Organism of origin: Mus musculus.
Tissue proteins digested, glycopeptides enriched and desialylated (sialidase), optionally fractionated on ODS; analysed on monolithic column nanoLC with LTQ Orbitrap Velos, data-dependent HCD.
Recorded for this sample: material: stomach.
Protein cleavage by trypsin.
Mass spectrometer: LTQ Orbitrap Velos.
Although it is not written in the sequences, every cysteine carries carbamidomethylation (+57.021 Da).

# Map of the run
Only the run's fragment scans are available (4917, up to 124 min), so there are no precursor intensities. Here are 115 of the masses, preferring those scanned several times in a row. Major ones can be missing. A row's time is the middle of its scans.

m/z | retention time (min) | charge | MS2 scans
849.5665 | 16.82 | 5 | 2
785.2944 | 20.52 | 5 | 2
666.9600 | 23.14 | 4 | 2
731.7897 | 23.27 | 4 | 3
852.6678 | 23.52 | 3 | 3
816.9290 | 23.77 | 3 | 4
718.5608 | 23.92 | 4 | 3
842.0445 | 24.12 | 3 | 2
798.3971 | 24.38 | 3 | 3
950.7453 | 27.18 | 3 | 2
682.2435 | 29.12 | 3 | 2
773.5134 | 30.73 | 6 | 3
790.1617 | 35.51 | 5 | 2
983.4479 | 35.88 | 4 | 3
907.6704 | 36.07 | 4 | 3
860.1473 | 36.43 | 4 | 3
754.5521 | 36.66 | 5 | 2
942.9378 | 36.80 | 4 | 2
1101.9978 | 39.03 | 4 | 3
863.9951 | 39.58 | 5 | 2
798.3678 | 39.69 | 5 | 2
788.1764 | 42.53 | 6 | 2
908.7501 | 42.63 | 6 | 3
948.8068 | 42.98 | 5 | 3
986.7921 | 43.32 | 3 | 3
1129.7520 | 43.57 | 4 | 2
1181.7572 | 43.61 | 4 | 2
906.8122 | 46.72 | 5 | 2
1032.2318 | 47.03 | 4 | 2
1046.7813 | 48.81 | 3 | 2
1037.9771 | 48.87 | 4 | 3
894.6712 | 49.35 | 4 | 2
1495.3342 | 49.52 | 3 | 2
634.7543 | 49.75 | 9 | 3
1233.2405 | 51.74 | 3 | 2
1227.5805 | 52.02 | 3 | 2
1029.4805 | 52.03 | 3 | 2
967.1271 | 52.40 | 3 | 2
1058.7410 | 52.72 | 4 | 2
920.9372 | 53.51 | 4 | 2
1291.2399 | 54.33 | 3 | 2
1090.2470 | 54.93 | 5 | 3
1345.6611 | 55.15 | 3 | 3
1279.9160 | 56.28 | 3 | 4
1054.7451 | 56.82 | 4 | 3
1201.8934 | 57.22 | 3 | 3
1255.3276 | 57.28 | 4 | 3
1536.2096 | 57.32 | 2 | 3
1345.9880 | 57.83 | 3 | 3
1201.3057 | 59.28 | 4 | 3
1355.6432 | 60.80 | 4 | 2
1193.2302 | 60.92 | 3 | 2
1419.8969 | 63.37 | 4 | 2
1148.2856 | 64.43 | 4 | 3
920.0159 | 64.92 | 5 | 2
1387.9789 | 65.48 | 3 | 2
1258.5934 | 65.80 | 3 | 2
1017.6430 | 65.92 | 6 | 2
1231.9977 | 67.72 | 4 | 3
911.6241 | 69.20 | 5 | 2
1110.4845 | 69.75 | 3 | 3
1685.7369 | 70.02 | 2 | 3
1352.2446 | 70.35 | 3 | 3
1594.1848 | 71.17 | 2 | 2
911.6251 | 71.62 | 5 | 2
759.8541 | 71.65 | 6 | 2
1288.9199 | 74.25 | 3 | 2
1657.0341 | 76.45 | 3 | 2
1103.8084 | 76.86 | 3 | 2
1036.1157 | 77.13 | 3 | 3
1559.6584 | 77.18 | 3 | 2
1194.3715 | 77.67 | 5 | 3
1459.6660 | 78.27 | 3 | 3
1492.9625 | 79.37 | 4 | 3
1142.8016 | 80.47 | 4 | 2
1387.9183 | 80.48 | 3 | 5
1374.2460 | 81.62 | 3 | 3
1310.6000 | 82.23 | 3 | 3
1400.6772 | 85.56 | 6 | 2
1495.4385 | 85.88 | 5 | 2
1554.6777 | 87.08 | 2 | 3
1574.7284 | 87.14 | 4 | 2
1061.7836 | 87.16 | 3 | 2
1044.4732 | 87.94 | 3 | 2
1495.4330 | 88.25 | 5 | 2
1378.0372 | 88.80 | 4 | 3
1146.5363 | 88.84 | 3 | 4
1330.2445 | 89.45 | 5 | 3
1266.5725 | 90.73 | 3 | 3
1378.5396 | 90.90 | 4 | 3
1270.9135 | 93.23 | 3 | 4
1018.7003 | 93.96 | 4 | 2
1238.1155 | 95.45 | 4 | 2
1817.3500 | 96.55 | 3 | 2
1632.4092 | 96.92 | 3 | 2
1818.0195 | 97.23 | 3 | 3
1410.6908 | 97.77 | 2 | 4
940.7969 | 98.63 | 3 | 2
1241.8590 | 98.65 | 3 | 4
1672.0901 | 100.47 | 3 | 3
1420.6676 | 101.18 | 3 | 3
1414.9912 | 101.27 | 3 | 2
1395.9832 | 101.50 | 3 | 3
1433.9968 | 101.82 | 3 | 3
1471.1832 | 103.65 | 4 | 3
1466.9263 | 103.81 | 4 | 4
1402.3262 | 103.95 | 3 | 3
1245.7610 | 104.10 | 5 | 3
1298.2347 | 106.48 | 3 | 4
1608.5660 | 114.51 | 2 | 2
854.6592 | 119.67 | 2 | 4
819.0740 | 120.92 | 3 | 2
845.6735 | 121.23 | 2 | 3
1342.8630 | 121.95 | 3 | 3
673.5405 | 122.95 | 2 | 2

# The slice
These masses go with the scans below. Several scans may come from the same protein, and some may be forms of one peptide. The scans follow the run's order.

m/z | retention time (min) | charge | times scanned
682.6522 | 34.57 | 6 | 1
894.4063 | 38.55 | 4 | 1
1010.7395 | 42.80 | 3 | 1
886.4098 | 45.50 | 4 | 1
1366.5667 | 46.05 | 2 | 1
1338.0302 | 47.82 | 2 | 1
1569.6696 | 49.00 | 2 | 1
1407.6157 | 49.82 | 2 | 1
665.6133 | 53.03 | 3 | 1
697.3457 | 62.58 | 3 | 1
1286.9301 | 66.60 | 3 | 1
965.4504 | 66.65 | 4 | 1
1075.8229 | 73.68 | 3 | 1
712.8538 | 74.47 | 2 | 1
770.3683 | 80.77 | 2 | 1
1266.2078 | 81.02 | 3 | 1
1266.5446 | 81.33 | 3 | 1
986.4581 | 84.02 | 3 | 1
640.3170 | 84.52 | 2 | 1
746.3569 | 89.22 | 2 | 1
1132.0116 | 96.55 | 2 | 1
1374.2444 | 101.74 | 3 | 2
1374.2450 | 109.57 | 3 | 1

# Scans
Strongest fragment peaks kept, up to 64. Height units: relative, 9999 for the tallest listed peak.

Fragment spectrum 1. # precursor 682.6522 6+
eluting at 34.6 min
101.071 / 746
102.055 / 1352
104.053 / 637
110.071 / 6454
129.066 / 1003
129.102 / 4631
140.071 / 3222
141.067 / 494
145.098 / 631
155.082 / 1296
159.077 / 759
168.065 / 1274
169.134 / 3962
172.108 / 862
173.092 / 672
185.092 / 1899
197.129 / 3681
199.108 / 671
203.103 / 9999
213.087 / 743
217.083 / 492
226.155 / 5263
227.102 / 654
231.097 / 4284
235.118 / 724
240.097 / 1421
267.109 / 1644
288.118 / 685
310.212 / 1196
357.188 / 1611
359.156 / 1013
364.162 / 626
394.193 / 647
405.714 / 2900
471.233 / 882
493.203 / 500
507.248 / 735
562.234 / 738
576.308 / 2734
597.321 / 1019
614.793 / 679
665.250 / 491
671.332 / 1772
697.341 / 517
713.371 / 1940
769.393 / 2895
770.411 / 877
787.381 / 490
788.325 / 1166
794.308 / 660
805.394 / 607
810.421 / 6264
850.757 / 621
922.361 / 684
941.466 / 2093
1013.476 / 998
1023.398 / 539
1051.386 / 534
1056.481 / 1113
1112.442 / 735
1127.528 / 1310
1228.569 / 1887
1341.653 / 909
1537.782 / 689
Hits:
* TEQASEEHEQETAAPEHEGTHPKPVLTADMPHSERGK, 90%
Peak labels:
m/z 101.071: immonium Q
m/z 102.055: immonium E
m/z 104.053: immonium M
m/z 110.071: immonium H
m/z 129.102: y1-H2O
m/z 141.067: int(AS-H2O)
m/z 145.098: int(TA-CO)
m/z 155.082: int(TA-H2O)
m/z 159.077: int(AS)
m/z 169.134: int(PV-CO)
m/z 172.108: y3-NH3^2+
m/z 173.092: int(TA)
m/z 197.129: int(PV)
m/z 199.108: int(PE-CO)
m/z 203.103: a2
m/z 213.087: b2-H2O
m/z 217.083: int(SE)
m/z 226.155: int(PK)
m/z 227.102: int(PE)
m/z 231.097: b2
m/z 235.118: int(HP)
m/z 267.109: int(EH)
m/z 288.118: int(ASE)
m/z 310.212: int(PVL)
m/z 357.188: y6^2+
m/z 359.156: b3
m/z 364.162: int(PEH)
m/z 405.714: y7^2+
m/z 471.233: y8^2+
m/z 493.203: int(PEHE)
m/z 576.308: y5
m/z 597.321: int(PVLTAD)
m/z 614.793: y11^2+
m/z 671.332: y12^2+
m/z 713.371: y6
m/z 769.393: y14^2+
m/z 810.421: y7
m/z 850.757: y23^3+
m/z 941.466: y8
m/z 1023.398: b9-H2O
m/z 1056.481: y9
m/z 1127.528: y10
m/z 1228.569: y11
m/z 1341.653: y12
m/z 1537.782: y14

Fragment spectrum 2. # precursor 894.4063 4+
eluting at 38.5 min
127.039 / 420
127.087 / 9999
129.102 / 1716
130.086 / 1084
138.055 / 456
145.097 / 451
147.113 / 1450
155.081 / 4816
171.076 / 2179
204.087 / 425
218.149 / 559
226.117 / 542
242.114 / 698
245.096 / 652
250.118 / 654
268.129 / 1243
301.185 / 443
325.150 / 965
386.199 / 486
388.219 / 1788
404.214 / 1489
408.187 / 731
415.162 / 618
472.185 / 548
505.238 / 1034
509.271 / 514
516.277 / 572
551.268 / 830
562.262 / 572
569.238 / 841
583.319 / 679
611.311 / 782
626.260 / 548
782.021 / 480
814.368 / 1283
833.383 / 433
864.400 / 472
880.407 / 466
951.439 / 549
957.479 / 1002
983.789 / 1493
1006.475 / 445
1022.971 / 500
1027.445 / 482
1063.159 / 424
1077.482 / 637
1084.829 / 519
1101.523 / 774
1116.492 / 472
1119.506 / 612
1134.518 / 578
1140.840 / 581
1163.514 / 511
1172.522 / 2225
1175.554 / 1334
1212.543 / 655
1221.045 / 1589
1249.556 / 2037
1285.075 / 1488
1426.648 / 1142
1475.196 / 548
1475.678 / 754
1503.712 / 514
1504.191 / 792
Hits:
* GPP[+15.9949]GPM[+15.9949]GPP[+15.9949]GLAGPP[+15.9949]GESGREGSP[+15.9949]GAEGSP[+15.9949]GRDGAP[+15.9949]GAK, 20%
* GPP[+15.9949]GP[+15.9949]MGPP[+15.9949]GLAGPP[+15.9949]GESGREGSP[+15.9949]GAEGSP[+15.9949]GRDGAP[+15.9949]GAK, 15%
Peak labels under the best match:
m/z 127.087: a2
m/z 129.102: y1-H2O
m/z 130.086: y1-NH3
m/z 147.113: y1
m/z 155.081: b2
m/z 171.076: int(P[+15.9949]G)
m/z 218.149: y2
m/z 226.117: int(AGP)
m/z 242.114: int(P[+15.9949]GA)
m/z 245.096: int(PM[+15.9949])
m/z 250.118: b3-H2O
m/z 268.129: b3
m/z 325.150: b4
m/z 388.219: y4
m/z 415.162: int(P[+15.9949]GPM[+15.9949])
m/z 472.185: int(P[+15.9949]GPM[+15.9949]G)
m/z 505.238: b6-CH4SO
m/z 509.271: int(PP[+15.9949]GLAG)
m/z 516.277: y6
m/z 551.268: y12^2+
m/z 562.262: b7-CH4SO
m/z 569.238: b6
m/z 626.260: b7
m/z 782.021: y25^3+
m/z 814.368: y26^3+
m/z 833.383: y27^3+
m/z 951.439: y31^3+
m/z 957.479: y10
m/z 983.789: y32^3+
m/z 1006.475: b11
m/z 1022.971: y22^2+
m/z 1101.523: y12
m/z 1134.518: b13
m/z 1140.840: y37^3+
m/z 1163.514: y25-H2O^2+
m/z 1172.522: y25^2+
m/z 1212.543: y13-H2O
m/z 1221.045: y26^2+
m/z 1249.556: y27^2+
m/z 1285.075: y28^2+
m/z 1426.648: y31^2+
m/z 1475.196: y32^2+
m/z 1503.712: y33^2+

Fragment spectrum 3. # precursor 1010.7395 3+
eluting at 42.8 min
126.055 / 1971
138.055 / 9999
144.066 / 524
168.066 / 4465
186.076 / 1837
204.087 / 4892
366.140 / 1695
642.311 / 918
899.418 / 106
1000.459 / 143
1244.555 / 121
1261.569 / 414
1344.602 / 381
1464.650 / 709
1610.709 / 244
Hits:
* N[+1768.6395]FTAADWGHSR, 90%
Peak labels:
m/z 138.055: HexNAc fragment oxonium
m/z 144.066: HexNAc fragment oxonium
m/z 168.066: HexNAc-2H2O oxonium
m/z 186.076: HexNAc-H2O oxonium
m/z 204.087: HexNAc oxonium
m/z 366.140: HexHexNAc oxonium
m/z 642.311: y5
m/z 899.418: y8
m/z 1000.459: y9
m/z 1261.569: Y0
m/z 1464.650: Y1
m/z 1610.709: Y1+Fuc

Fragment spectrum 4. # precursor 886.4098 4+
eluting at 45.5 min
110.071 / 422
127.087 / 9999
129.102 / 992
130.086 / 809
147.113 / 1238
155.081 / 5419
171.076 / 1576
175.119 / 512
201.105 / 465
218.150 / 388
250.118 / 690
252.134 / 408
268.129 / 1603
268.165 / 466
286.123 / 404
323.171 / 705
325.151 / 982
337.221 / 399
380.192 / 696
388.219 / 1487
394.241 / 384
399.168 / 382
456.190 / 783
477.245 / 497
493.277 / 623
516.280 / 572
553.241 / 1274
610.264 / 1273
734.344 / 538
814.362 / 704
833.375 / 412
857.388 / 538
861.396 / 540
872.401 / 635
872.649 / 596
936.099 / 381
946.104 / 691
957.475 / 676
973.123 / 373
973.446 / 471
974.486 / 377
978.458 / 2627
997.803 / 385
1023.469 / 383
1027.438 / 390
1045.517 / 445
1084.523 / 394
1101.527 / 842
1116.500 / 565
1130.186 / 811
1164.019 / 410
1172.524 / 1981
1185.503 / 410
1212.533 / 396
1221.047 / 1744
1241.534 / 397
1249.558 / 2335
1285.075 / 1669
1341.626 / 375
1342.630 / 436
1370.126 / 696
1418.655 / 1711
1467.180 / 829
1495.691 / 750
Hits:
* GPP[+15.9949]GPMGPPGLAGPP[+15.9949]GESGREGSP[+15.9949]GAEGSP[+15.9949]GRDGAP[+15.9949]GAK, 35%
Peak labels:
m/z 127.087: a2
m/z 129.102: y1-H2O
m/z 130.086: y1-NH3
m/z 147.113: y1
m/z 155.081: b2
m/z 171.076: int(P[+15.9949]G)
m/z 218.150: y2
m/z 250.118: b3-H2O
m/z 252.134: int(GPP)
m/z 268.129: b3
m/z 268.165: int(PGL)
m/z 286.123: int(GPM)
m/z 325.151: b4
m/z 388.219: y4
m/z 399.168: int(P[+15.9949]GPM)
m/z 456.190: int(P[+15.9949]GPMG)
m/z 493.277: int(PPGLAG)
m/z 516.280: y6
m/z 553.241: b6
m/z 610.264: b7
m/z 814.362: y26^3+
m/z 833.375: y27^3+
m/z 861.396: b10
m/z 946.104: y31^3+
m/z 957.475: y10
m/z 974.486: b11
m/z 978.458: y32^3+
m/z 1045.517: b12
m/z 1084.523: b13-H2O
m/z 1101.527: y12
m/z 1130.186: y37^3+
m/z 1164.019: y25-NH3^2+
m/z 1172.524: y25^2+
m/z 1212.533: b27-H2O^2+
m/z 1221.047: y26^2+
m/z 1249.558: y27^2+
m/z 1285.075: y28^2+
m/z 1341.626: y29^2+
m/z 1370.126: y30^2+
m/z 1418.655: y31^2+
m/z 1467.180: y32^2+
m/z 1495.691: y33^2+

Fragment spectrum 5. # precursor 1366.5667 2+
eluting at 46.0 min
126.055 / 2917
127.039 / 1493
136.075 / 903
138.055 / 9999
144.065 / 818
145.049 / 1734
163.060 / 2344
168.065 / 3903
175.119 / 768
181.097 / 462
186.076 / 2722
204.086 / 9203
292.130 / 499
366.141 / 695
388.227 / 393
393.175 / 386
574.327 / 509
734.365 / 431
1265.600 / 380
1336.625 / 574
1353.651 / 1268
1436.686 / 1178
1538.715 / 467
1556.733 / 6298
Hits:
* YQTLN[+1378.4757]CSVNVR, 90%
Peak labels:
m/z 136.075: immonium Y
m/z 138.055: HexNAc fragment oxonium
m/z 144.065: HexNAc fragment oxonium
m/z 168.065: HexNAc-2H2O oxonium
m/z 175.119: y1
m/z 186.076: HexNAc-H2O oxonium
m/z 204.086: HexNAc oxonium
m/z 292.130: b2
m/z 366.141: HexHexNAc oxonium
m/z 388.227: y3
m/z 393.175: b3
m/z 574.327: y5
m/z 734.365: y6
m/z 1353.651: Y0
m/z 1556.733: Y1

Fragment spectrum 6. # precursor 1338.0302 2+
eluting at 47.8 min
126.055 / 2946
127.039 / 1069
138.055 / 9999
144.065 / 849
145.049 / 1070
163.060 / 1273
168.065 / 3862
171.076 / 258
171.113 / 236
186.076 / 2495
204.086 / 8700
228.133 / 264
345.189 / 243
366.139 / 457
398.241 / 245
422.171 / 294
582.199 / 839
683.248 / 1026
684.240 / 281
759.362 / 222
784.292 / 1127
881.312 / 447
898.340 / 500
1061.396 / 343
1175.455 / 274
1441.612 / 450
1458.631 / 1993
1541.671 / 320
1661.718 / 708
Hits:
* LGLNYN[+1216.4229]TTCCDK, 90%
Peak labels:
m/z 138.055: HexNAc fragment oxonium
m/z 144.065: HexNAc fragment oxonium
m/z 168.065: HexNAc-2H2O oxonium
m/z 171.113: b2
m/z 186.076: HexNAc-H2O oxonium
m/z 204.086: HexNAc oxonium
m/z 228.133: int(LN)
m/z 366.139: HexHexNAc oxonium
m/z 398.241: b4
m/z 422.171: y3
m/z 582.199: y4
m/z 683.248: y5
m/z 759.362: b7-NH3
m/z 784.292: y6
m/z 881.312: y7-NH3
m/z 898.340: y7
m/z 1061.396: y8
m/z 1175.455: y9
m/z 1458.631: Y0
m/z 1661.718: Y1

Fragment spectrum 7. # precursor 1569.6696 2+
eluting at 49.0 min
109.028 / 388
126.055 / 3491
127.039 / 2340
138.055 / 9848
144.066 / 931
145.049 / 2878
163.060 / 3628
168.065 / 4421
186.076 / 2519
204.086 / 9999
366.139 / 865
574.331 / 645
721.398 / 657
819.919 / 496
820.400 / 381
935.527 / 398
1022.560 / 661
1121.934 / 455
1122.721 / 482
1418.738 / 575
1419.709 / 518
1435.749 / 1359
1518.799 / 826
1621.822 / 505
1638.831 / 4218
Hits:
* GELN[+1702.5813]STLFSSRPK, 90%
Peak labels:
m/z 138.055: HexNAc fragment oxonium
m/z 144.066: HexNAc fragment oxonium
m/z 168.065: HexNAc-2H2O oxonium
m/z 186.076: HexNAc-H2O oxonium
m/z 204.086: HexNAc oxonium
m/z 366.139: HexHexNAc oxonium
m/z 574.331: y5
m/z 721.398: y6
m/z 819.919: Y1^2+
m/z 935.527: y8
m/z 1022.560: y9
m/z 1435.749: Y0
m/z 1638.831: Y1

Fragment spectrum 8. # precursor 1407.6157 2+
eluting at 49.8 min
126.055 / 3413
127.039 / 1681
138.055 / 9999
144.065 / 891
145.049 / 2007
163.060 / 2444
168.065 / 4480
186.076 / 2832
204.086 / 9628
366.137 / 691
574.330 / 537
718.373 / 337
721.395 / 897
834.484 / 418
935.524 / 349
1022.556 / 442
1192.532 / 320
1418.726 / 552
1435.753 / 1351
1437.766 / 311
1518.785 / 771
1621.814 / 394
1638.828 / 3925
Hits:
* GELN[+1378.4757]STLFSSRPK, 90%
Peak labels:
m/z 138.055: HexNAc fragment oxonium
m/z 144.065: HexNAc fragment oxonium
m/z 168.065: HexNAc-2H2O oxonium
m/z 186.076: HexNAc-H2O oxonium
m/z 204.086: HexNAc oxonium
m/z 366.137: HexHexNAc oxonium
m/z 574.330: y5
m/z 718.373: Y0^2+
m/z 721.395: y6
m/z 834.484: y7
m/z 935.524: y8
m/z 1022.556: y9
m/z 1435.753: Y0
m/z 1638.828: Y1

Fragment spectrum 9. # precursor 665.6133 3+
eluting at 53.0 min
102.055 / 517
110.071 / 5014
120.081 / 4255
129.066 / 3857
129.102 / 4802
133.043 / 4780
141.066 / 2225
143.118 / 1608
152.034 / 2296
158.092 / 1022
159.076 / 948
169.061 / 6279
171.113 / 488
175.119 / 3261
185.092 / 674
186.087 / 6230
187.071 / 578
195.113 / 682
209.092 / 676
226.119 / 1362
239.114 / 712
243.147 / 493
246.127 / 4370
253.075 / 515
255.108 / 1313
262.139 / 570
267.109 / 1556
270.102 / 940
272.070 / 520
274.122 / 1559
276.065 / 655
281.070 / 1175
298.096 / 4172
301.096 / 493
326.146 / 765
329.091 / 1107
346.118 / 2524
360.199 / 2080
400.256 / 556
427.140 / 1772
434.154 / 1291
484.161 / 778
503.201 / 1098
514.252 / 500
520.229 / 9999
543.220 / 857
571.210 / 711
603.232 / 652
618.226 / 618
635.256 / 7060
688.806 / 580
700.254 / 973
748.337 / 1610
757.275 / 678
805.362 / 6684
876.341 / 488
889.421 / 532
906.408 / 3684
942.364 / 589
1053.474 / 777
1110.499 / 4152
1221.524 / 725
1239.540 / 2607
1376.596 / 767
Hits:
* GQCICHEGFTGLDCGQR, 99%
Peak labels:
m/z 102.055: immonium E
m/z 110.071: immonium H
m/z 120.081: immonium F
m/z 133.043: immonium C(cam)
m/z 141.066: int(TG-H2O)
m/z 143.118: int(GL-CO)
m/z 158.092: a2
m/z 159.076: int(TG)
m/z 169.061: b2-NH3
m/z 171.113: int(GL)
m/z 175.119: y1
m/z 186.087: b2
m/z 187.071: int(EG)
m/z 239.114: int(HE-CO)
m/z 246.127: int(CI-CO)
m/z 267.109: int(HE)
m/z 270.102: int(CH-CO)
m/z 274.122: int(CI)
m/z 276.065: int(DC)
m/z 298.096: int(CH)
m/z 329.091: b3-NH3
m/z 346.118: b3
m/z 360.199: y3
m/z 427.140: int(CHE)
m/z 434.154: int(CIC)
m/z 484.161: int(CHEG)
m/z 503.201: y4-NH3
m/z 520.229: y4
m/z 571.210: int(CICH)
m/z 618.226: y5-NH3
m/z 635.256: y5
m/z 688.806: y12^2+
m/z 748.337: y6
m/z 805.362: y7
m/z 906.408: y8
m/z 1053.474: y9
m/z 1110.499: y10
m/z 1221.524: y11-H2O
m/z 1239.540: y11
m/z 1376.596: y12

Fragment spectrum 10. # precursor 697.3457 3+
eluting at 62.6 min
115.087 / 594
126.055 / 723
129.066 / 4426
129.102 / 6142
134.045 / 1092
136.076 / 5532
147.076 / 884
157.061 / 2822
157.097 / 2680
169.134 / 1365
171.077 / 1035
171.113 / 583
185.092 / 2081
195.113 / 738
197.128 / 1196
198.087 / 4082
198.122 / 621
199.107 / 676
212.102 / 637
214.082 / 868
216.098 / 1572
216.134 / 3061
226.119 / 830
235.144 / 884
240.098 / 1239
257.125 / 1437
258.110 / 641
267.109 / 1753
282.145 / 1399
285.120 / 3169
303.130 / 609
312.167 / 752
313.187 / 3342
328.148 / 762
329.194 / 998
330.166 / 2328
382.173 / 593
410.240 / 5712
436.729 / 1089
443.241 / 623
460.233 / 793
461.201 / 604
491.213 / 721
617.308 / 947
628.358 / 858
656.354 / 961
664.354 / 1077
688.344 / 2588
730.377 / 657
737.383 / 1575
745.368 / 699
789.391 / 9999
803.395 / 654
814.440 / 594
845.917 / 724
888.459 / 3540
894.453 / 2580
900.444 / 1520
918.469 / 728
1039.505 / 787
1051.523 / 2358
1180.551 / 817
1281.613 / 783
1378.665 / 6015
Hits:
* AGSSPPSKPTEYVTARMPVD, 99%
Peak labels:
m/z 129.066: b2
m/z 134.045: y1
m/z 136.076: immonium Y
m/z 157.097: int(SP-CO)
m/z 169.134: int(PV-CO)
m/z 171.113: int(PT-CO)
m/z 185.092: int(SP)
m/z 195.113: int(PP)
m/z 197.128: int(PV)
m/z 198.087: b3-H2O
m/z 198.122: int(SK-H2O)
m/z 199.107: int(PT)
m/z 216.098: b3
m/z 216.134: int(SK)
m/z 282.145: int(SPP)
m/z 285.120: b4-H2O
m/z 303.130: b4
m/z 313.187: int(PSK)
m/z 328.148: int(PTE)
m/z 329.194: int(TAR)
m/z 330.166: y3
m/z 382.173: b5-H2O
m/z 410.240: int(PPSK)
m/z 460.233: int(TARM)
m/z 461.201: y4
m/z 491.213: int(PTEY)
m/z 617.308: y5
m/z 688.344: y6
m/z 745.368: y13-NH3^2+
m/z 789.391: y7
m/z 888.459: y8
m/z 894.453: y16^2+
m/z 1039.505: b11
m/z 1051.523: y9
m/z 1281.613: y11
m/z 1378.665: y12

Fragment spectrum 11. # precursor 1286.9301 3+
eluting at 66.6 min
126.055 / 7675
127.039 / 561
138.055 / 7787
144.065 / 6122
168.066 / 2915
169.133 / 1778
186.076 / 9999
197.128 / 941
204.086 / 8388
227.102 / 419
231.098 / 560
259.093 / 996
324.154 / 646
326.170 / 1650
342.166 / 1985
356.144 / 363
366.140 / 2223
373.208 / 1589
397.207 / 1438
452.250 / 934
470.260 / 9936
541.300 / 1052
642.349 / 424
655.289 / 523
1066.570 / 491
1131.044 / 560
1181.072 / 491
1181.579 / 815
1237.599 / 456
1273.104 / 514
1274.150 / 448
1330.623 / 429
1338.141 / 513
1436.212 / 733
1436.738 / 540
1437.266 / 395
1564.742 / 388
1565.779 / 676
Hits: unassigned

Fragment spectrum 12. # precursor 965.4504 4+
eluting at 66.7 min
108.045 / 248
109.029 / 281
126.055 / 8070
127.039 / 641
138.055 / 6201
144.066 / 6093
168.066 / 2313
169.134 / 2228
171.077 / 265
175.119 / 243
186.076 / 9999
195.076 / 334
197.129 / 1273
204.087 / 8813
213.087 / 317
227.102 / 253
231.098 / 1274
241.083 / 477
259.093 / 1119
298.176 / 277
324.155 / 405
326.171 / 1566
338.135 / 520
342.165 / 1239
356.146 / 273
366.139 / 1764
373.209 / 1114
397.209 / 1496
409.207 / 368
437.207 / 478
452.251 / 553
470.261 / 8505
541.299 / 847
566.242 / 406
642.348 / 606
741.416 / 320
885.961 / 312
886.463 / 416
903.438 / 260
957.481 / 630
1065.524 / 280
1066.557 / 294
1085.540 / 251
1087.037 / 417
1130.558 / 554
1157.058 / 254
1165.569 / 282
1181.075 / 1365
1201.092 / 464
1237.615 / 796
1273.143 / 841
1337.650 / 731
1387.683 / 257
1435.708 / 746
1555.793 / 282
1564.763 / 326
Hits:
* EEPVEALTSSWEHGPRGAEPEVVTAPPEK with O-linked sugar of composition HexNAc2Hex2 (+730.264 Da); the site is not settled, 90%
Peak labels:
m/z 138.055: HexNAc fragment oxonium
m/z 144.066: HexNAc fragment oxonium
m/z 168.066: HexNAc-2H2O oxonium
m/z 169.134: int(PV-CO)
m/z 186.076: HexNAc-H2O oxonium
m/z 197.129: int(PV)
m/z 204.087: HexNAc oxonium
m/z 227.102: int(EP)
m/z 231.098: a2
m/z 241.083: b2-H2O
m/z 259.093: b2
m/z 324.155: int(PPE)
m/z 326.171: int(EPV)
m/z 338.135: b3-H2O
m/z 356.146: b3
m/z 366.139: HexHexNAc oxonium
m/z 373.209: y3
m/z 397.209: int(PVEA)
m/z 437.207: b4-H2O
m/z 452.251: y4-H2O
m/z 470.261: y4
m/z 541.299: y5
m/z 566.242: b5-H2O
m/z 642.348: y6
m/z 741.416: y7
m/z 885.961: y17^2+
m/z 886.463: y17^2+ isotope
m/z 903.438: b16^2+
m/z 957.481: y27^3+
m/z 1087.037: y20^2+
m/z 1130.558: y21^2+
m/z 1181.075: y22^2+
m/z 1237.615: y23^2+
m/z 1273.143: y24^2+
m/z 1337.650: y25^2+
m/z 1435.708: y27^2+
m/z 1564.763: Y0^2+

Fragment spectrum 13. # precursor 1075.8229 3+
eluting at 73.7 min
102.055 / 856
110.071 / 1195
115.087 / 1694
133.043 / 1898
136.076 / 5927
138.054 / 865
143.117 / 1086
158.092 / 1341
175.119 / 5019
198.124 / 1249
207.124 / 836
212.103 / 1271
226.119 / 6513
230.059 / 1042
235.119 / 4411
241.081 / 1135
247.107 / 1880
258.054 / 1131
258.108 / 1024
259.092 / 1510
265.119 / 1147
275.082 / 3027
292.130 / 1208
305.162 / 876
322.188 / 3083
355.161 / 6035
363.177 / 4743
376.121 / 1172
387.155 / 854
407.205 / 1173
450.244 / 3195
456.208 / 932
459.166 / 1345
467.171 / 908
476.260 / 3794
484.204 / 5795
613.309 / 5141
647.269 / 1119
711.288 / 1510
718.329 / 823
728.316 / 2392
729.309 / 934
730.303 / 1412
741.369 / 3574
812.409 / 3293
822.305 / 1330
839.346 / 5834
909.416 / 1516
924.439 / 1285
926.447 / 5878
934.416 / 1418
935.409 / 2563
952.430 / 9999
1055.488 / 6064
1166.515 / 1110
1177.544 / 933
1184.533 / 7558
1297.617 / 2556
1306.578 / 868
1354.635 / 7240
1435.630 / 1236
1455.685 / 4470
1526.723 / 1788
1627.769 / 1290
Hits:
* CNTTPHQIPQEEYTATGLEENAQYQFR, 99%
Peak labels:
m/z 102.055: immonium E
m/z 110.071: immonium H
m/z 133.043: a1
m/z 136.076: immonium Y
m/z 158.092: y1-NH3
m/z 175.119: y1
m/z 198.124: int(PQ-CO)
m/z 207.124: int(PH-CO)
m/z 226.119: int(PQ)
m/z 235.119: int(PH)
m/z 241.081: int(EE-H2O)
m/z 247.107: int(YT-H2O)
m/z 258.054: b2-NH3
m/z 258.108: int(QE)
m/z 259.092: int(EE)
m/z 265.119: int(YT)
m/z 275.082: b2
m/z 292.130: int(QY)
m/z 305.162: y2-NH3
m/z 322.188: y2
m/z 355.161: int(PQE)
m/z 363.177: int(PHQ)
m/z 450.244: y3
m/z 459.166: b4-H2O
m/z 476.260: int(PHQI)
m/z 484.204: int(PQEE)
m/z 613.309: y4
m/z 647.269: int(PQEEY)
m/z 711.288: b6
m/z 741.369: y5
m/z 812.409: y6
m/z 839.346: b7
m/z 909.416: y7-NH3
m/z 924.439: a8
m/z 926.447: y7
m/z 934.416: b8-H2O
m/z 935.409: b8-NH3
m/z 952.430: b8
m/z 1055.488: y8
m/z 1166.515: y9-H2O
m/z 1177.544: b10
m/z 1184.533: y9
m/z 1297.617: y10
m/z 1306.578: b11
m/z 1354.635: y11
m/z 1435.630: b12
m/z 1455.685: y12
m/z 1526.723: y13
m/z 1627.769: y14

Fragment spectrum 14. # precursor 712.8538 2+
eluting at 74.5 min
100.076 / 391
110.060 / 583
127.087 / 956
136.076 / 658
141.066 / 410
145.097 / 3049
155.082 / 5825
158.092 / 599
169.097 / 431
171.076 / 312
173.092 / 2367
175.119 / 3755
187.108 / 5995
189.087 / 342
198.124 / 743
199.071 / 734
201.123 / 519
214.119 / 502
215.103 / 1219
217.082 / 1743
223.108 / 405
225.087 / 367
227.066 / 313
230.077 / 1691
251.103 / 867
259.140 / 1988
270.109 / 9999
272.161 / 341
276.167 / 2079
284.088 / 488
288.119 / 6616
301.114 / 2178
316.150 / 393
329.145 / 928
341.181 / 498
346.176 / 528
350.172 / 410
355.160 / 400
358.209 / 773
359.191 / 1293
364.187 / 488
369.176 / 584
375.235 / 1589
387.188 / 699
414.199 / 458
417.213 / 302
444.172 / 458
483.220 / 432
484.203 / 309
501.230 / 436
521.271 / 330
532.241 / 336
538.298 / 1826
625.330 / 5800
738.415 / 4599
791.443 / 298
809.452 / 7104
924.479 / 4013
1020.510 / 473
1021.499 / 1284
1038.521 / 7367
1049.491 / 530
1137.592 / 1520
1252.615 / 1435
Hits:
* ATDVNDALSYVTR, 99%
Peak labels:
m/z 136.076: immonium Y
m/z 145.097: a2
m/z 155.082: b2-H2O
m/z 158.092: y1-NH3
m/z 173.092: b2
m/z 175.119: y1
m/z 187.108: int(DV-CO)
m/z 189.087: int(TD-CO)
m/z 199.071: int(TD-H2O)
m/z 201.123: int(LS)
m/z 214.119: int(VN)
m/z 215.103: int(DV)
m/z 217.082: int(TD)
m/z 223.108: int(SY-CO)
m/z 230.077: int(ND)
m/z 251.103: int(SY)
m/z 259.140: y2-NH3
m/z 270.109: b3-H2O
m/z 272.161: int(ALS)
m/z 276.167: y2
m/z 288.119: b3
m/z 301.114: int(NDA)
m/z 316.150: int(TDV)
m/z 329.145: int(DVN)
m/z 346.176: int(LSY-H2O)
m/z 350.172: int(SYV)
m/z 358.209: y3-NH3
m/z 359.191: a4
m/z 364.187: int(LSY)
m/z 369.176: b4-H2O
m/z 375.235: y3
m/z 387.188: b4
m/z 414.199: int(NDAL)
m/z 444.172: int(DVND)
m/z 483.220: b5-H2O
m/z 484.203: b5-NH3
m/z 501.230: b5
m/z 521.271: y4-NH3
m/z 538.298: y4
m/z 625.330: y5
m/z 738.415: y6
m/z 791.443: y7-H2O
m/z 809.452: y7
m/z 924.479: y8
m/z 1020.510: y9-H2O
m/z 1021.499: y9-NH3
m/z 1038.521: y9
m/z 1137.592: y10
m/z 1252.615: y11

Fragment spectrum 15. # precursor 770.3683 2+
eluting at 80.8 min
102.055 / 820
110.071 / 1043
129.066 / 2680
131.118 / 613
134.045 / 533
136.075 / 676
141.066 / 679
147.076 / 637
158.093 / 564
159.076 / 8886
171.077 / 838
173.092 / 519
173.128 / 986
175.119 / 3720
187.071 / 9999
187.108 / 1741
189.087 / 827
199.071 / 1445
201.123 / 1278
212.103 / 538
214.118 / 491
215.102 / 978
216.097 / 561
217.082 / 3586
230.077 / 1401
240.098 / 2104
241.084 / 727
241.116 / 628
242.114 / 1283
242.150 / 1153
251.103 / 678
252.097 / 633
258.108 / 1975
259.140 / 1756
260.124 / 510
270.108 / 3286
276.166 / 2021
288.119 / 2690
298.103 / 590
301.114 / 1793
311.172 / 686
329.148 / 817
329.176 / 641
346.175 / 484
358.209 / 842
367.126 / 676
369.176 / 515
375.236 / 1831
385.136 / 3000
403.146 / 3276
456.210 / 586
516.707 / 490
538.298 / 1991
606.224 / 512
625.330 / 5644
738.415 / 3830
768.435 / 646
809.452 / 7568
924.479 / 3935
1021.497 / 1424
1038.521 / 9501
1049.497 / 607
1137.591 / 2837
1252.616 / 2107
Against scan 14, the neutral mass is about 115.03 Da heavier. Shared peaks include that scan's y4, y5, y6, y7, y8, y9, y10 and y11. Moved by the same mass: scan 14's b2 to 288.119 (b3 here), b3 to 403.146 (b4 here).
Hits:
* DATDVNDALSYVTR, 99%
Peak labels:
m/z 136.075: immonium Y
m/z 158.093: y1-NH3
m/z 159.076: a2
m/z 173.092: int(AT)
m/z 173.128: int(LS-CO)
m/z 175.119: y1
m/z 187.071: b2
m/z 187.108: int(DV-CO)
m/z 189.087: int(TD-CO)
m/z 199.071: int(TD-H2O)
m/z 201.123: int(LS)
m/z 214.118: int(VN)
m/z 215.102: int(DV)
m/z 217.082: int(TD)
m/z 230.077: int(ND)
m/z 251.103: int(SY)
m/z 259.140: y2-NH3
m/z 260.124: a3
m/z 270.108: b3-H2O
m/z 276.166: y2
m/z 288.119: b3
m/z 301.114: int(NDA)
m/z 329.148: int(DVN)
m/z 358.209: y3-NH3
m/z 375.236: y3
m/z 385.136: b4-H2O
m/z 403.146: b4
m/z 538.298: y4
m/z 625.330: y5
m/z 738.415: y6
m/z 809.452: y7
m/z 924.479: y8
m/z 1021.497: y9-NH3
m/z 1038.521: y9
m/z 1137.591: y10
m/z 1252.616: y11

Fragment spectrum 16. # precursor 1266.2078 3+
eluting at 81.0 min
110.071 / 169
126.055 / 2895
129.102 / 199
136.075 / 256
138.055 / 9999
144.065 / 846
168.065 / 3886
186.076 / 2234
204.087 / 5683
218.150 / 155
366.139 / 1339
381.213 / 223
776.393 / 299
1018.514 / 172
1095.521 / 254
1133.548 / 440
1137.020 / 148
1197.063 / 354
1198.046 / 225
Hits:
* YELRVDLEDFENNTAYAK carrying about 1607 Da of N-glycan of unsettled composition, 90%
Peak labels:
m/z 129.102: y1-H2O
m/z 136.075: immonium Y
m/z 138.055: HexNAc fragment oxonium
m/z 144.065: HexNAc fragment oxonium
m/z 168.065: HexNAc-2H2O oxonium
m/z 186.076: HexNAc-H2O oxonium
m/z 204.087: HexNAc oxonium
m/z 218.150: y2
m/z 366.139: HexHexNAc oxonium
m/z 381.213: y3
m/z 776.393: b6
m/z 1018.514: b8
m/z 1095.521: Y0^2+
m/z 1133.548: b9
m/z 1197.063: Y1^2+

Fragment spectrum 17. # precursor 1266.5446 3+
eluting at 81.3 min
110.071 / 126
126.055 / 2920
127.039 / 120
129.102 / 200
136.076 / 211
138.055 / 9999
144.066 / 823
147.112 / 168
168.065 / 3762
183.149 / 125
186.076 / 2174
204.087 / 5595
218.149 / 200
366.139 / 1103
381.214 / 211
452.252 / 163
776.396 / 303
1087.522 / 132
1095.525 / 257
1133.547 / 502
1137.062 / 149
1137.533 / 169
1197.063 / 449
Hits:
* YELRVDLEDFENNTAYAK plus an N-glycan near 1607 Da; its composition is open, taking the precursor as the M+1 isotope peak, 90%
Peak labels:
m/z 129.102: y1-H2O
m/z 136.076: immonium Y
m/z 138.055: HexNAc fragment oxonium
m/z 144.066: HexNAc fragment oxonium
m/z 147.112: y1
m/z 168.065: HexNAc-2H2O oxonium
m/z 186.076: HexNAc-H2O oxonium
m/z 204.087: HexNAc oxonium
m/z 218.149: y2
m/z 366.139: HexHexNAc oxonium
m/z 381.214: y3
m/z 452.252: y4
m/z 776.396: b6
m/z 1095.525: Y0^2+
m/z 1133.547: b9
m/z 1197.063: Y1^2+

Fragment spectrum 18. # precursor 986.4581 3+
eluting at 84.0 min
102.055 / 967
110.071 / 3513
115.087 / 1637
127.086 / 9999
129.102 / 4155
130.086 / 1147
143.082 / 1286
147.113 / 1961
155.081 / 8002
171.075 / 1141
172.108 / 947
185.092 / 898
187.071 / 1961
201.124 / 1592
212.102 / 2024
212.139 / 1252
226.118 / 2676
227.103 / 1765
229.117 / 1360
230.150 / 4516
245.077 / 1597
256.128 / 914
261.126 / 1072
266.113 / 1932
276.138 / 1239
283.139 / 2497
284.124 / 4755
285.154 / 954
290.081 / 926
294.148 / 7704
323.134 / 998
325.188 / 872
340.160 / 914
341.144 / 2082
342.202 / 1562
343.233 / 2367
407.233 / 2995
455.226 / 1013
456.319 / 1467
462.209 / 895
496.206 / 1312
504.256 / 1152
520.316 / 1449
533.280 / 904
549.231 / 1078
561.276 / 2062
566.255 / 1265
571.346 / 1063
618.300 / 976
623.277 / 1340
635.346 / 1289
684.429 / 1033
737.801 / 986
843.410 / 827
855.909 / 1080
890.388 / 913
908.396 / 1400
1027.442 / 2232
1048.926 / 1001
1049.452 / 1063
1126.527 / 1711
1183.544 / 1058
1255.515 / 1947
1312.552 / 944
Hits:
* GPEGPQGPP[+15.9949]GHVGPP[+15.9949]GP[+15.9949]DECEILDIIM[+15.9949]K, 35%
* GPEGPQGPP[+15.9949]GHVGP[+15.9949]P[+15.9949]GPDECEILDIIM[+15.9949]K, 35%
Peak labels under the best match:
m/z 102.055: immonium E
m/z 110.071: immonium H
m/z 127.086: a2
m/z 129.102: y1-H2O
m/z 130.086: y1-NH3
m/z 143.082: int(P[+15.9949]G-CO)
m/z 147.113: y1
m/z 155.081: b2
m/z 171.075: int(P[+15.9949]G)
m/z 187.071: int(EG)
m/z 201.124: int(LD-CO)
m/z 226.118: int(PQ)
m/z 227.103: int(PE)
m/z 229.117: int(LD)
m/z 230.150: y2-CH4SO
m/z 245.077: int(DE)
m/z 256.128: a3
m/z 261.126: int(IM[+15.9949])
m/z 266.113: b3-H2O
m/z 276.138: y2-H2O
m/z 283.139: int(GPQ)
m/z 284.124: b3
m/z 290.081: int(EC)
m/z 294.148: y2
m/z 323.134: b4-H2O
m/z 340.160: int(GPQG)
m/z 341.144: b4
m/z 342.202: int(ILD)
m/z 343.233: y3-CH4SO
m/z 407.233: y3
m/z 456.319: y4-CH4SO
m/z 496.206: int(PP[+15.9949]GP[+15.9949]D)
m/z 504.256: int(PP[+15.9949]GHV)
m/z 520.316: y4
m/z 549.231: b6-NH3
m/z 561.276: int(PP[+15.9949]GHVG)
m/z 566.255: b6
m/z 571.346: y5-CH4SO
m/z 623.277: b7
m/z 635.346: y5
m/z 684.429: y6-CH4SO
m/z 1048.926: b21^2+
m/z 1126.527: b12
m/z 1183.544: b13

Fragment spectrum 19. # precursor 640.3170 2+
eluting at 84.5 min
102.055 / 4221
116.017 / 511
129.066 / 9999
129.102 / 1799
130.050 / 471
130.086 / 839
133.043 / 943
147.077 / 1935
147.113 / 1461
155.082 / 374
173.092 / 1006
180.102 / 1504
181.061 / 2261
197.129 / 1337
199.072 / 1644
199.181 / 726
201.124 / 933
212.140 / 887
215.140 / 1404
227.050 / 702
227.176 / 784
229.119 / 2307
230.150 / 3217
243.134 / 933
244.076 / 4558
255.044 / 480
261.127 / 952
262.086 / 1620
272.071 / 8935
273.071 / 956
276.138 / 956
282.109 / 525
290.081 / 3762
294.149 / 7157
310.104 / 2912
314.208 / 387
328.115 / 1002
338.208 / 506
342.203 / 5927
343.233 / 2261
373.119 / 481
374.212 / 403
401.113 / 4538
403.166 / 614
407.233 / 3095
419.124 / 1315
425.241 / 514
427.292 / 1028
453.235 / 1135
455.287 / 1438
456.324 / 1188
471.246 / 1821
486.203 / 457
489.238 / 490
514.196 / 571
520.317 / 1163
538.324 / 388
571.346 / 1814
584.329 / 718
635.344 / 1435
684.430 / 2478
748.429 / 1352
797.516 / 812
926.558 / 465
Hits:
* ECEILDIIM[+15.9949]K, 99%
Peak labels:
m/z 102.055: a1
m/z 129.102: y1-H2O
m/z 130.086: y1-NH3
m/z 133.043: immonium C(cam)
m/z 147.113: y1
m/z 230.150: y2-CH4SO
m/z 262.086: a2
m/z 272.071: b2-H2O
m/z 276.138: y2-H2O
m/z 290.081: b2
m/z 294.149: y2
m/z 342.203: int(ILD)
m/z 343.233: y3-CH4SO
m/z 374.212: int(IIM[+15.9949])
m/z 401.113: b3-H2O
m/z 403.166: int(CEI)
m/z 407.233: y3
m/z 419.124: b3
m/z 455.287: int(ILDI)
m/z 471.246: int(EILD)
m/z 489.238: int(DIIM[+15.9949])
m/z 514.196: b4-H2O
m/z 520.317: y4
m/z 571.346: y5-CH4SO
m/z 635.344: y5
m/z 684.430: y6-CH4SO
m/z 748.429: y6
m/z 797.516: y7-CH4SO
m/z 926.558: y8-CH4SO

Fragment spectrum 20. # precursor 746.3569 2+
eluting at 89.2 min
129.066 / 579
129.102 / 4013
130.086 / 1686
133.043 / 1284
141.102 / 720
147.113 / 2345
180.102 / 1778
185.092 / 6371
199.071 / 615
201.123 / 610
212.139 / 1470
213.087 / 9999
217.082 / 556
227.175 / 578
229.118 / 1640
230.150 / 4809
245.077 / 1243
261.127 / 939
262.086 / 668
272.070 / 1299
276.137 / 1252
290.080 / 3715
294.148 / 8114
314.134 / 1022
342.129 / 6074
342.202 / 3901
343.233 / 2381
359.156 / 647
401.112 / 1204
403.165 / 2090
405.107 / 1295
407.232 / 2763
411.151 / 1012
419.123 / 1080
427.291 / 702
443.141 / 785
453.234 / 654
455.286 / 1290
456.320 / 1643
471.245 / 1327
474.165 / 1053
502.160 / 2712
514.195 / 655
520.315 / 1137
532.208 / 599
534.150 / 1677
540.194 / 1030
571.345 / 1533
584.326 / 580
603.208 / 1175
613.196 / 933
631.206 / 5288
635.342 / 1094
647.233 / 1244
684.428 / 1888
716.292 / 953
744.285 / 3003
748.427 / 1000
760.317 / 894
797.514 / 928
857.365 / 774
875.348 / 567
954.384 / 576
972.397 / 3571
Relative to scan 19, the neutral mass is about 212.08 Da heavier. Shared peaks include scan 19's y1, y2, y3, y4, y5 and y6. Shifted by that mass: scan 19's b2 to 502.160 (b4 here), b3 to 631.206 (b5 here).
Hits:
* PDECEILDIIM[+15.9949]K, 99%
Peak labels:
m/z 129.102: y1-H2O
m/z 130.086: y1-NH3
m/z 133.043: immonium C(cam)
m/z 147.113: y1
m/z 185.092: a2
m/z 201.123: int(LD-CO)
m/z 213.087: b2
m/z 217.082: int(DE-CO)
m/z 227.175: int(IL)
m/z 229.118: int(LD)
m/z 230.150: y2-CH4SO
m/z 245.077: int(DE)
m/z 261.127: int(IM[+15.9949])
m/z 262.086: int(EC-CO)
m/z 272.070: int(EC-H2O)
m/z 276.137: y2-H2O
m/z 290.080: int(EC)
m/z 294.148: y2
m/z 314.134: a3
m/z 342.129: b3
m/z 342.202: int(ILD)
m/z 343.233: y3-CH4SO
m/z 401.112: int(ECE-H2O)
m/z 403.165: int(CEI)
m/z 405.107: int(DEC)
m/z 407.232: y3
m/z 419.123: int(ECE)
m/z 455.286: int(ILDI)
m/z 456.320: y4-CH4SO
m/z 471.245: int(EILD)
m/z 474.165: a4
m/z 502.160: b4
m/z 520.315: y4
m/z 532.208: int(ECEI)
m/z 534.150: int(DECE)
m/z 571.345: y5-CH4SO
m/z 603.208: a5
m/z 613.196: b5-H2O
m/z 631.206: b5
m/z 635.342: y5
m/z 684.428: y6-CH4SO
m/z 716.292: a6
m/z 744.285: b6
m/z 748.427: y6
m/z 797.514: y7-CH4SO
m/z 857.365: b7
m/z 954.384: b8-H2O
m/z 972.397: b8

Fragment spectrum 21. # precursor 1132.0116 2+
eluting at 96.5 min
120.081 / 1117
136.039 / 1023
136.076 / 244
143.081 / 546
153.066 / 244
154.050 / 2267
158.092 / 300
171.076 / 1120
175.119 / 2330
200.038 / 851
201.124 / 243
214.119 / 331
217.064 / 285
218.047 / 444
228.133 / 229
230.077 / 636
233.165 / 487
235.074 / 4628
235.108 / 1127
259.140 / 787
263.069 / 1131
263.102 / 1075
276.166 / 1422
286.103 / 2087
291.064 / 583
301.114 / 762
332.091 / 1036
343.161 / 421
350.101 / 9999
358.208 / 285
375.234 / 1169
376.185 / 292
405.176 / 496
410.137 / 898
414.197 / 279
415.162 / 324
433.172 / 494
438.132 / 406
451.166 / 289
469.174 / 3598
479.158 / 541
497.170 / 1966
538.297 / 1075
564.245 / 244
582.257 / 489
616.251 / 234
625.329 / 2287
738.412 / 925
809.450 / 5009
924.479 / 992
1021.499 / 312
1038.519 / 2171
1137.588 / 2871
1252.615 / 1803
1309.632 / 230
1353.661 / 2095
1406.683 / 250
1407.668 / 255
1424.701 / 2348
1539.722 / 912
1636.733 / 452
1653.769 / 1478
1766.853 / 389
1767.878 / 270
Compared with scan 15, the neutral mass is about 723.29 Da heavier. Recurring here: scan 15's y4, y5, y6, y7, y8, y9, y10 and y11.
Hits:
* SM[+15.9949]DFINDATDVNDALSYVTR, 99%
Peak labels:
m/z 120.081: immonium F
m/z 136.076: immonium Y
m/z 158.092: y1-NH3
m/z 171.076: b2-CH4SO
m/z 175.119: y1
m/z 201.124: int(LS)
m/z 214.119: int(VN)
m/z 217.064: b2-H2O
m/z 228.133: int(IN)
m/z 230.077: int(ND)
m/z 235.074: b2
m/z 235.108: int(DF-CO)
m/z 259.140: y2-NH3
m/z 263.069: int(M[+15.9949]D)
m/z 263.102: int(DF)
m/z 276.166: y2
m/z 286.103: b3-CH4SO
m/z 301.114: int(NDA)
m/z 332.091: b3-H2O
m/z 343.161: int(IND)
m/z 350.101: b3
m/z 358.208: y3-NH3
m/z 375.234: y3
m/z 376.185: int(DFI)
m/z 410.137: int(M[+15.9949]DF)
m/z 414.197: int(INDA)
m/z 433.172: b4-CH4SO
m/z 469.174: a4
m/z 479.158: b4-H2O
m/z 497.170: b4
m/z 538.297: y4
m/z 625.329: y5
m/z 738.412: y6
m/z 809.450: y7
m/z 924.479: y8
m/z 1021.499: y9-NH3
m/z 1038.519: y9
m/z 1137.588: y10
m/z 1252.615: y11
m/z 1353.661: y12
m/z 1406.683: y13-H2O
m/z 1407.668: y13-NH3
m/z 1424.701: y13
m/z 1539.722: y14
m/z 1636.733: y15-NH3
m/z 1653.769: y15
m/z 1766.853: y16

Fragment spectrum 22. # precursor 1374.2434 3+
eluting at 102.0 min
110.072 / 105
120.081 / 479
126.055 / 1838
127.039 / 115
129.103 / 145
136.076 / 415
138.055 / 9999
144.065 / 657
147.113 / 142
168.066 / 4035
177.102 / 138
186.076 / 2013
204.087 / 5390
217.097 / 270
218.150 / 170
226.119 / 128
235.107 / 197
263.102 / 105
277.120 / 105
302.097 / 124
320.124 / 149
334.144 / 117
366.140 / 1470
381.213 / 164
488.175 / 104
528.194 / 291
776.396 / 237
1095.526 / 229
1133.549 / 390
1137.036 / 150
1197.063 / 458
Hits:
* YELRVDLEDFENNTAYAK plus an N-glycan near 1931 Da; its composition is open, 90%
Peak labels:
m/z 120.081: immonium F
m/z 129.103: y1-H2O
m/z 136.076: immonium Y
m/z 138.055: HexNAc fragment oxonium
m/z 144.065: HexNAc fragment oxonium
m/z 147.113: y1
m/z 168.066: HexNAc-2H2O oxonium
m/z 186.076: HexNAc-H2O oxonium
m/z 204.087: HexNAc oxonium
m/z 218.150: y2
m/z 235.107: int(AY)
m/z 263.102: int(DF)
m/z 277.120: int(FE)
m/z 366.140: HexHexNAc oxonium
m/z 381.213: y3
m/z 528.194: Hex2HexNAc oxonium
m/z 776.396: b6
m/z 1095.526: Y0^2+
m/z 1133.549: b9
m/z 1197.063: Y1^2+

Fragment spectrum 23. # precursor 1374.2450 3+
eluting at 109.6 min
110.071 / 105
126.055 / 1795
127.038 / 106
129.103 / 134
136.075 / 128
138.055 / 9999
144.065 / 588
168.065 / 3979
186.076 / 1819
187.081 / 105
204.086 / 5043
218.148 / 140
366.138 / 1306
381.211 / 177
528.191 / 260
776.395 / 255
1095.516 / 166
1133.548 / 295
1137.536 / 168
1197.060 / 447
Hits:
* YELRVDLEDFENNTAYAK plus an N-glycan near 1931 Da; its composition is open, 90%
Peak labels:
m/z 129.103: y1-H2O
m/z 136.075: immonium Y
m/z 138.055: HexNAc fragment oxonium
m/z 144.065: HexNAc fragment oxonium
m/z 168.065: HexNAc-2H2O oxonium
m/z 186.076: HexNAc-H2O oxonium
m/z 187.081: HexNAc-H2O oxonium isotope
m/z 204.086: HexNAc oxonium
m/z 218.148: y2
m/z 366.138: HexHexNAc oxonium
m/z 381.211: y3
m/z 528.191: Hex2HexNAc oxonium
m/z 776.395: b6
m/z 1095.516: Y0^2+
m/z 1133.548: b9
m/z 1197.060: Y1^2+

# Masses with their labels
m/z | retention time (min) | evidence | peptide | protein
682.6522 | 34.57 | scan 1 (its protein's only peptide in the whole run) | TEQASEEHEQETAAPEHEGTHPKPVLTADMPHSERGK | Akap12 (rests on one peptide)
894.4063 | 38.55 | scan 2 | GPP[+15.9949]GPM[+15.9949]GPP[+15.9949]GLAGPP[+15.9949]GESGREGSP[+15.9949]GAEGSP[+15.9949]GRDGAP[+15.9949]GAK (only a guess) | Col1a1, if the peptide is right
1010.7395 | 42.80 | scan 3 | N[+1768.6395]FTAADWGHSR | Col6a1
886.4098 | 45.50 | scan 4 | GPP[+15.9949]GPMGPPGLAGPP[+15.9949]GESGREGSP[+15.9949]GAEGSP[+15.9949]GRDGAP[+15.9949]GAK (only a guess) | Col1a1, if the peptide is right
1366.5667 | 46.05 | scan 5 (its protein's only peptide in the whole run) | YQTLN[+1378.4757]CSVNVR | Itga6 (rests on one peptide)
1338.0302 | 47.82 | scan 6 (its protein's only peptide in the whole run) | LGLNYN[+1216.4229]TTCCDK | Ly6g6c (rests on one peptide)
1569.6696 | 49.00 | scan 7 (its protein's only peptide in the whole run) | GELN[+1702.5813]STLFSSRPK | Pcyox1 (rests on one peptide)
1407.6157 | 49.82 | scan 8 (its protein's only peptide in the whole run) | GELN[+1378.4757]STLFSSRPK | Pcyox1 (rests on one peptide)
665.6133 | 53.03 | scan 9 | GQCICHEGFTGLDCGQR | Tnc
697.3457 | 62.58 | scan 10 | AGSSPPSKPTEYVTARMPVD | Ttn
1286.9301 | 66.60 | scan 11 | unassigned | -
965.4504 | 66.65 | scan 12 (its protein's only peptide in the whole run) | EEPVEALTSSWEHGPRGAEPEVVTAPPEK, carrying O-linked sugar of composition HexNAc2Hex2 (+730.264 Da) at an undetermined site | Ltbp1 (rests on one peptide)
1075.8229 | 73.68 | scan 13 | CNTTPHQIPQEEYTATGLEENAQYQFR | Ttn
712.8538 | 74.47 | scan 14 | ATDVNDALSYVTR | Col6a1
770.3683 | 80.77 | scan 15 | DATDVNDALSYVTR | Col6a1
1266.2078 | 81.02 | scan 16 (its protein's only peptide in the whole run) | YELRVDLEDFENNTAYAK, glycosylated (about 1607 Da of glycan, composition uncertain) | Mfap4 (rests on one peptide)
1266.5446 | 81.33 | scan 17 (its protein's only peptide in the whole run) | YELRVDLEDFENNTAYAK, glycosylated (about 1607 Da of glycan, composition uncertain), taking the precursor as the M+1 isotope peak | Mfap4 (rests on one peptide)
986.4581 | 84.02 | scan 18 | GPEGPQGPP[+15.9949]GHVGPP[+15.9949]GP[+15.9949]DECEILDIIM[+15.9949]K (only a guess) | Col6a1, if the peptide is right
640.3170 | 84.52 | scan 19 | ECEILDIIM[+15.9949]K | Col6a1
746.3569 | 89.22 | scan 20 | PDECEILDIIM[+15.9949]K | Col6a1
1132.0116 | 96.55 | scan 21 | SM[+15.9949]DFINDATDVNDALSYVTR | Col6a1
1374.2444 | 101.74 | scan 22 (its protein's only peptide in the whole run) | YELRVDLEDFENNTAYAK plus an N-glycan near 1931 Da; its composition is open | Mfap4 (rests on one peptide)
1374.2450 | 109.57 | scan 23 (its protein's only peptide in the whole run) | YELRVDLEDFENNTAYAK plus an N-glycan near 1931 Da; its composition is open | Mfap4 (rests on one peptide)

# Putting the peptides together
- Scans 3, 14, 15, 19, 20 and 21: 6 peptides of Collagen alpha-1(VI) chain (Col6a1, Q04857). These scans cover residues 211-221, 590-601 and 903-922 of its 1025 residues. Scan 18 may belong here too.
- Scans 10 and 13: 2 peptides of Titin (Ttn, A2ASS6). These scans cover residues 20961-20980 and 21028-21054 of its 35213 residues.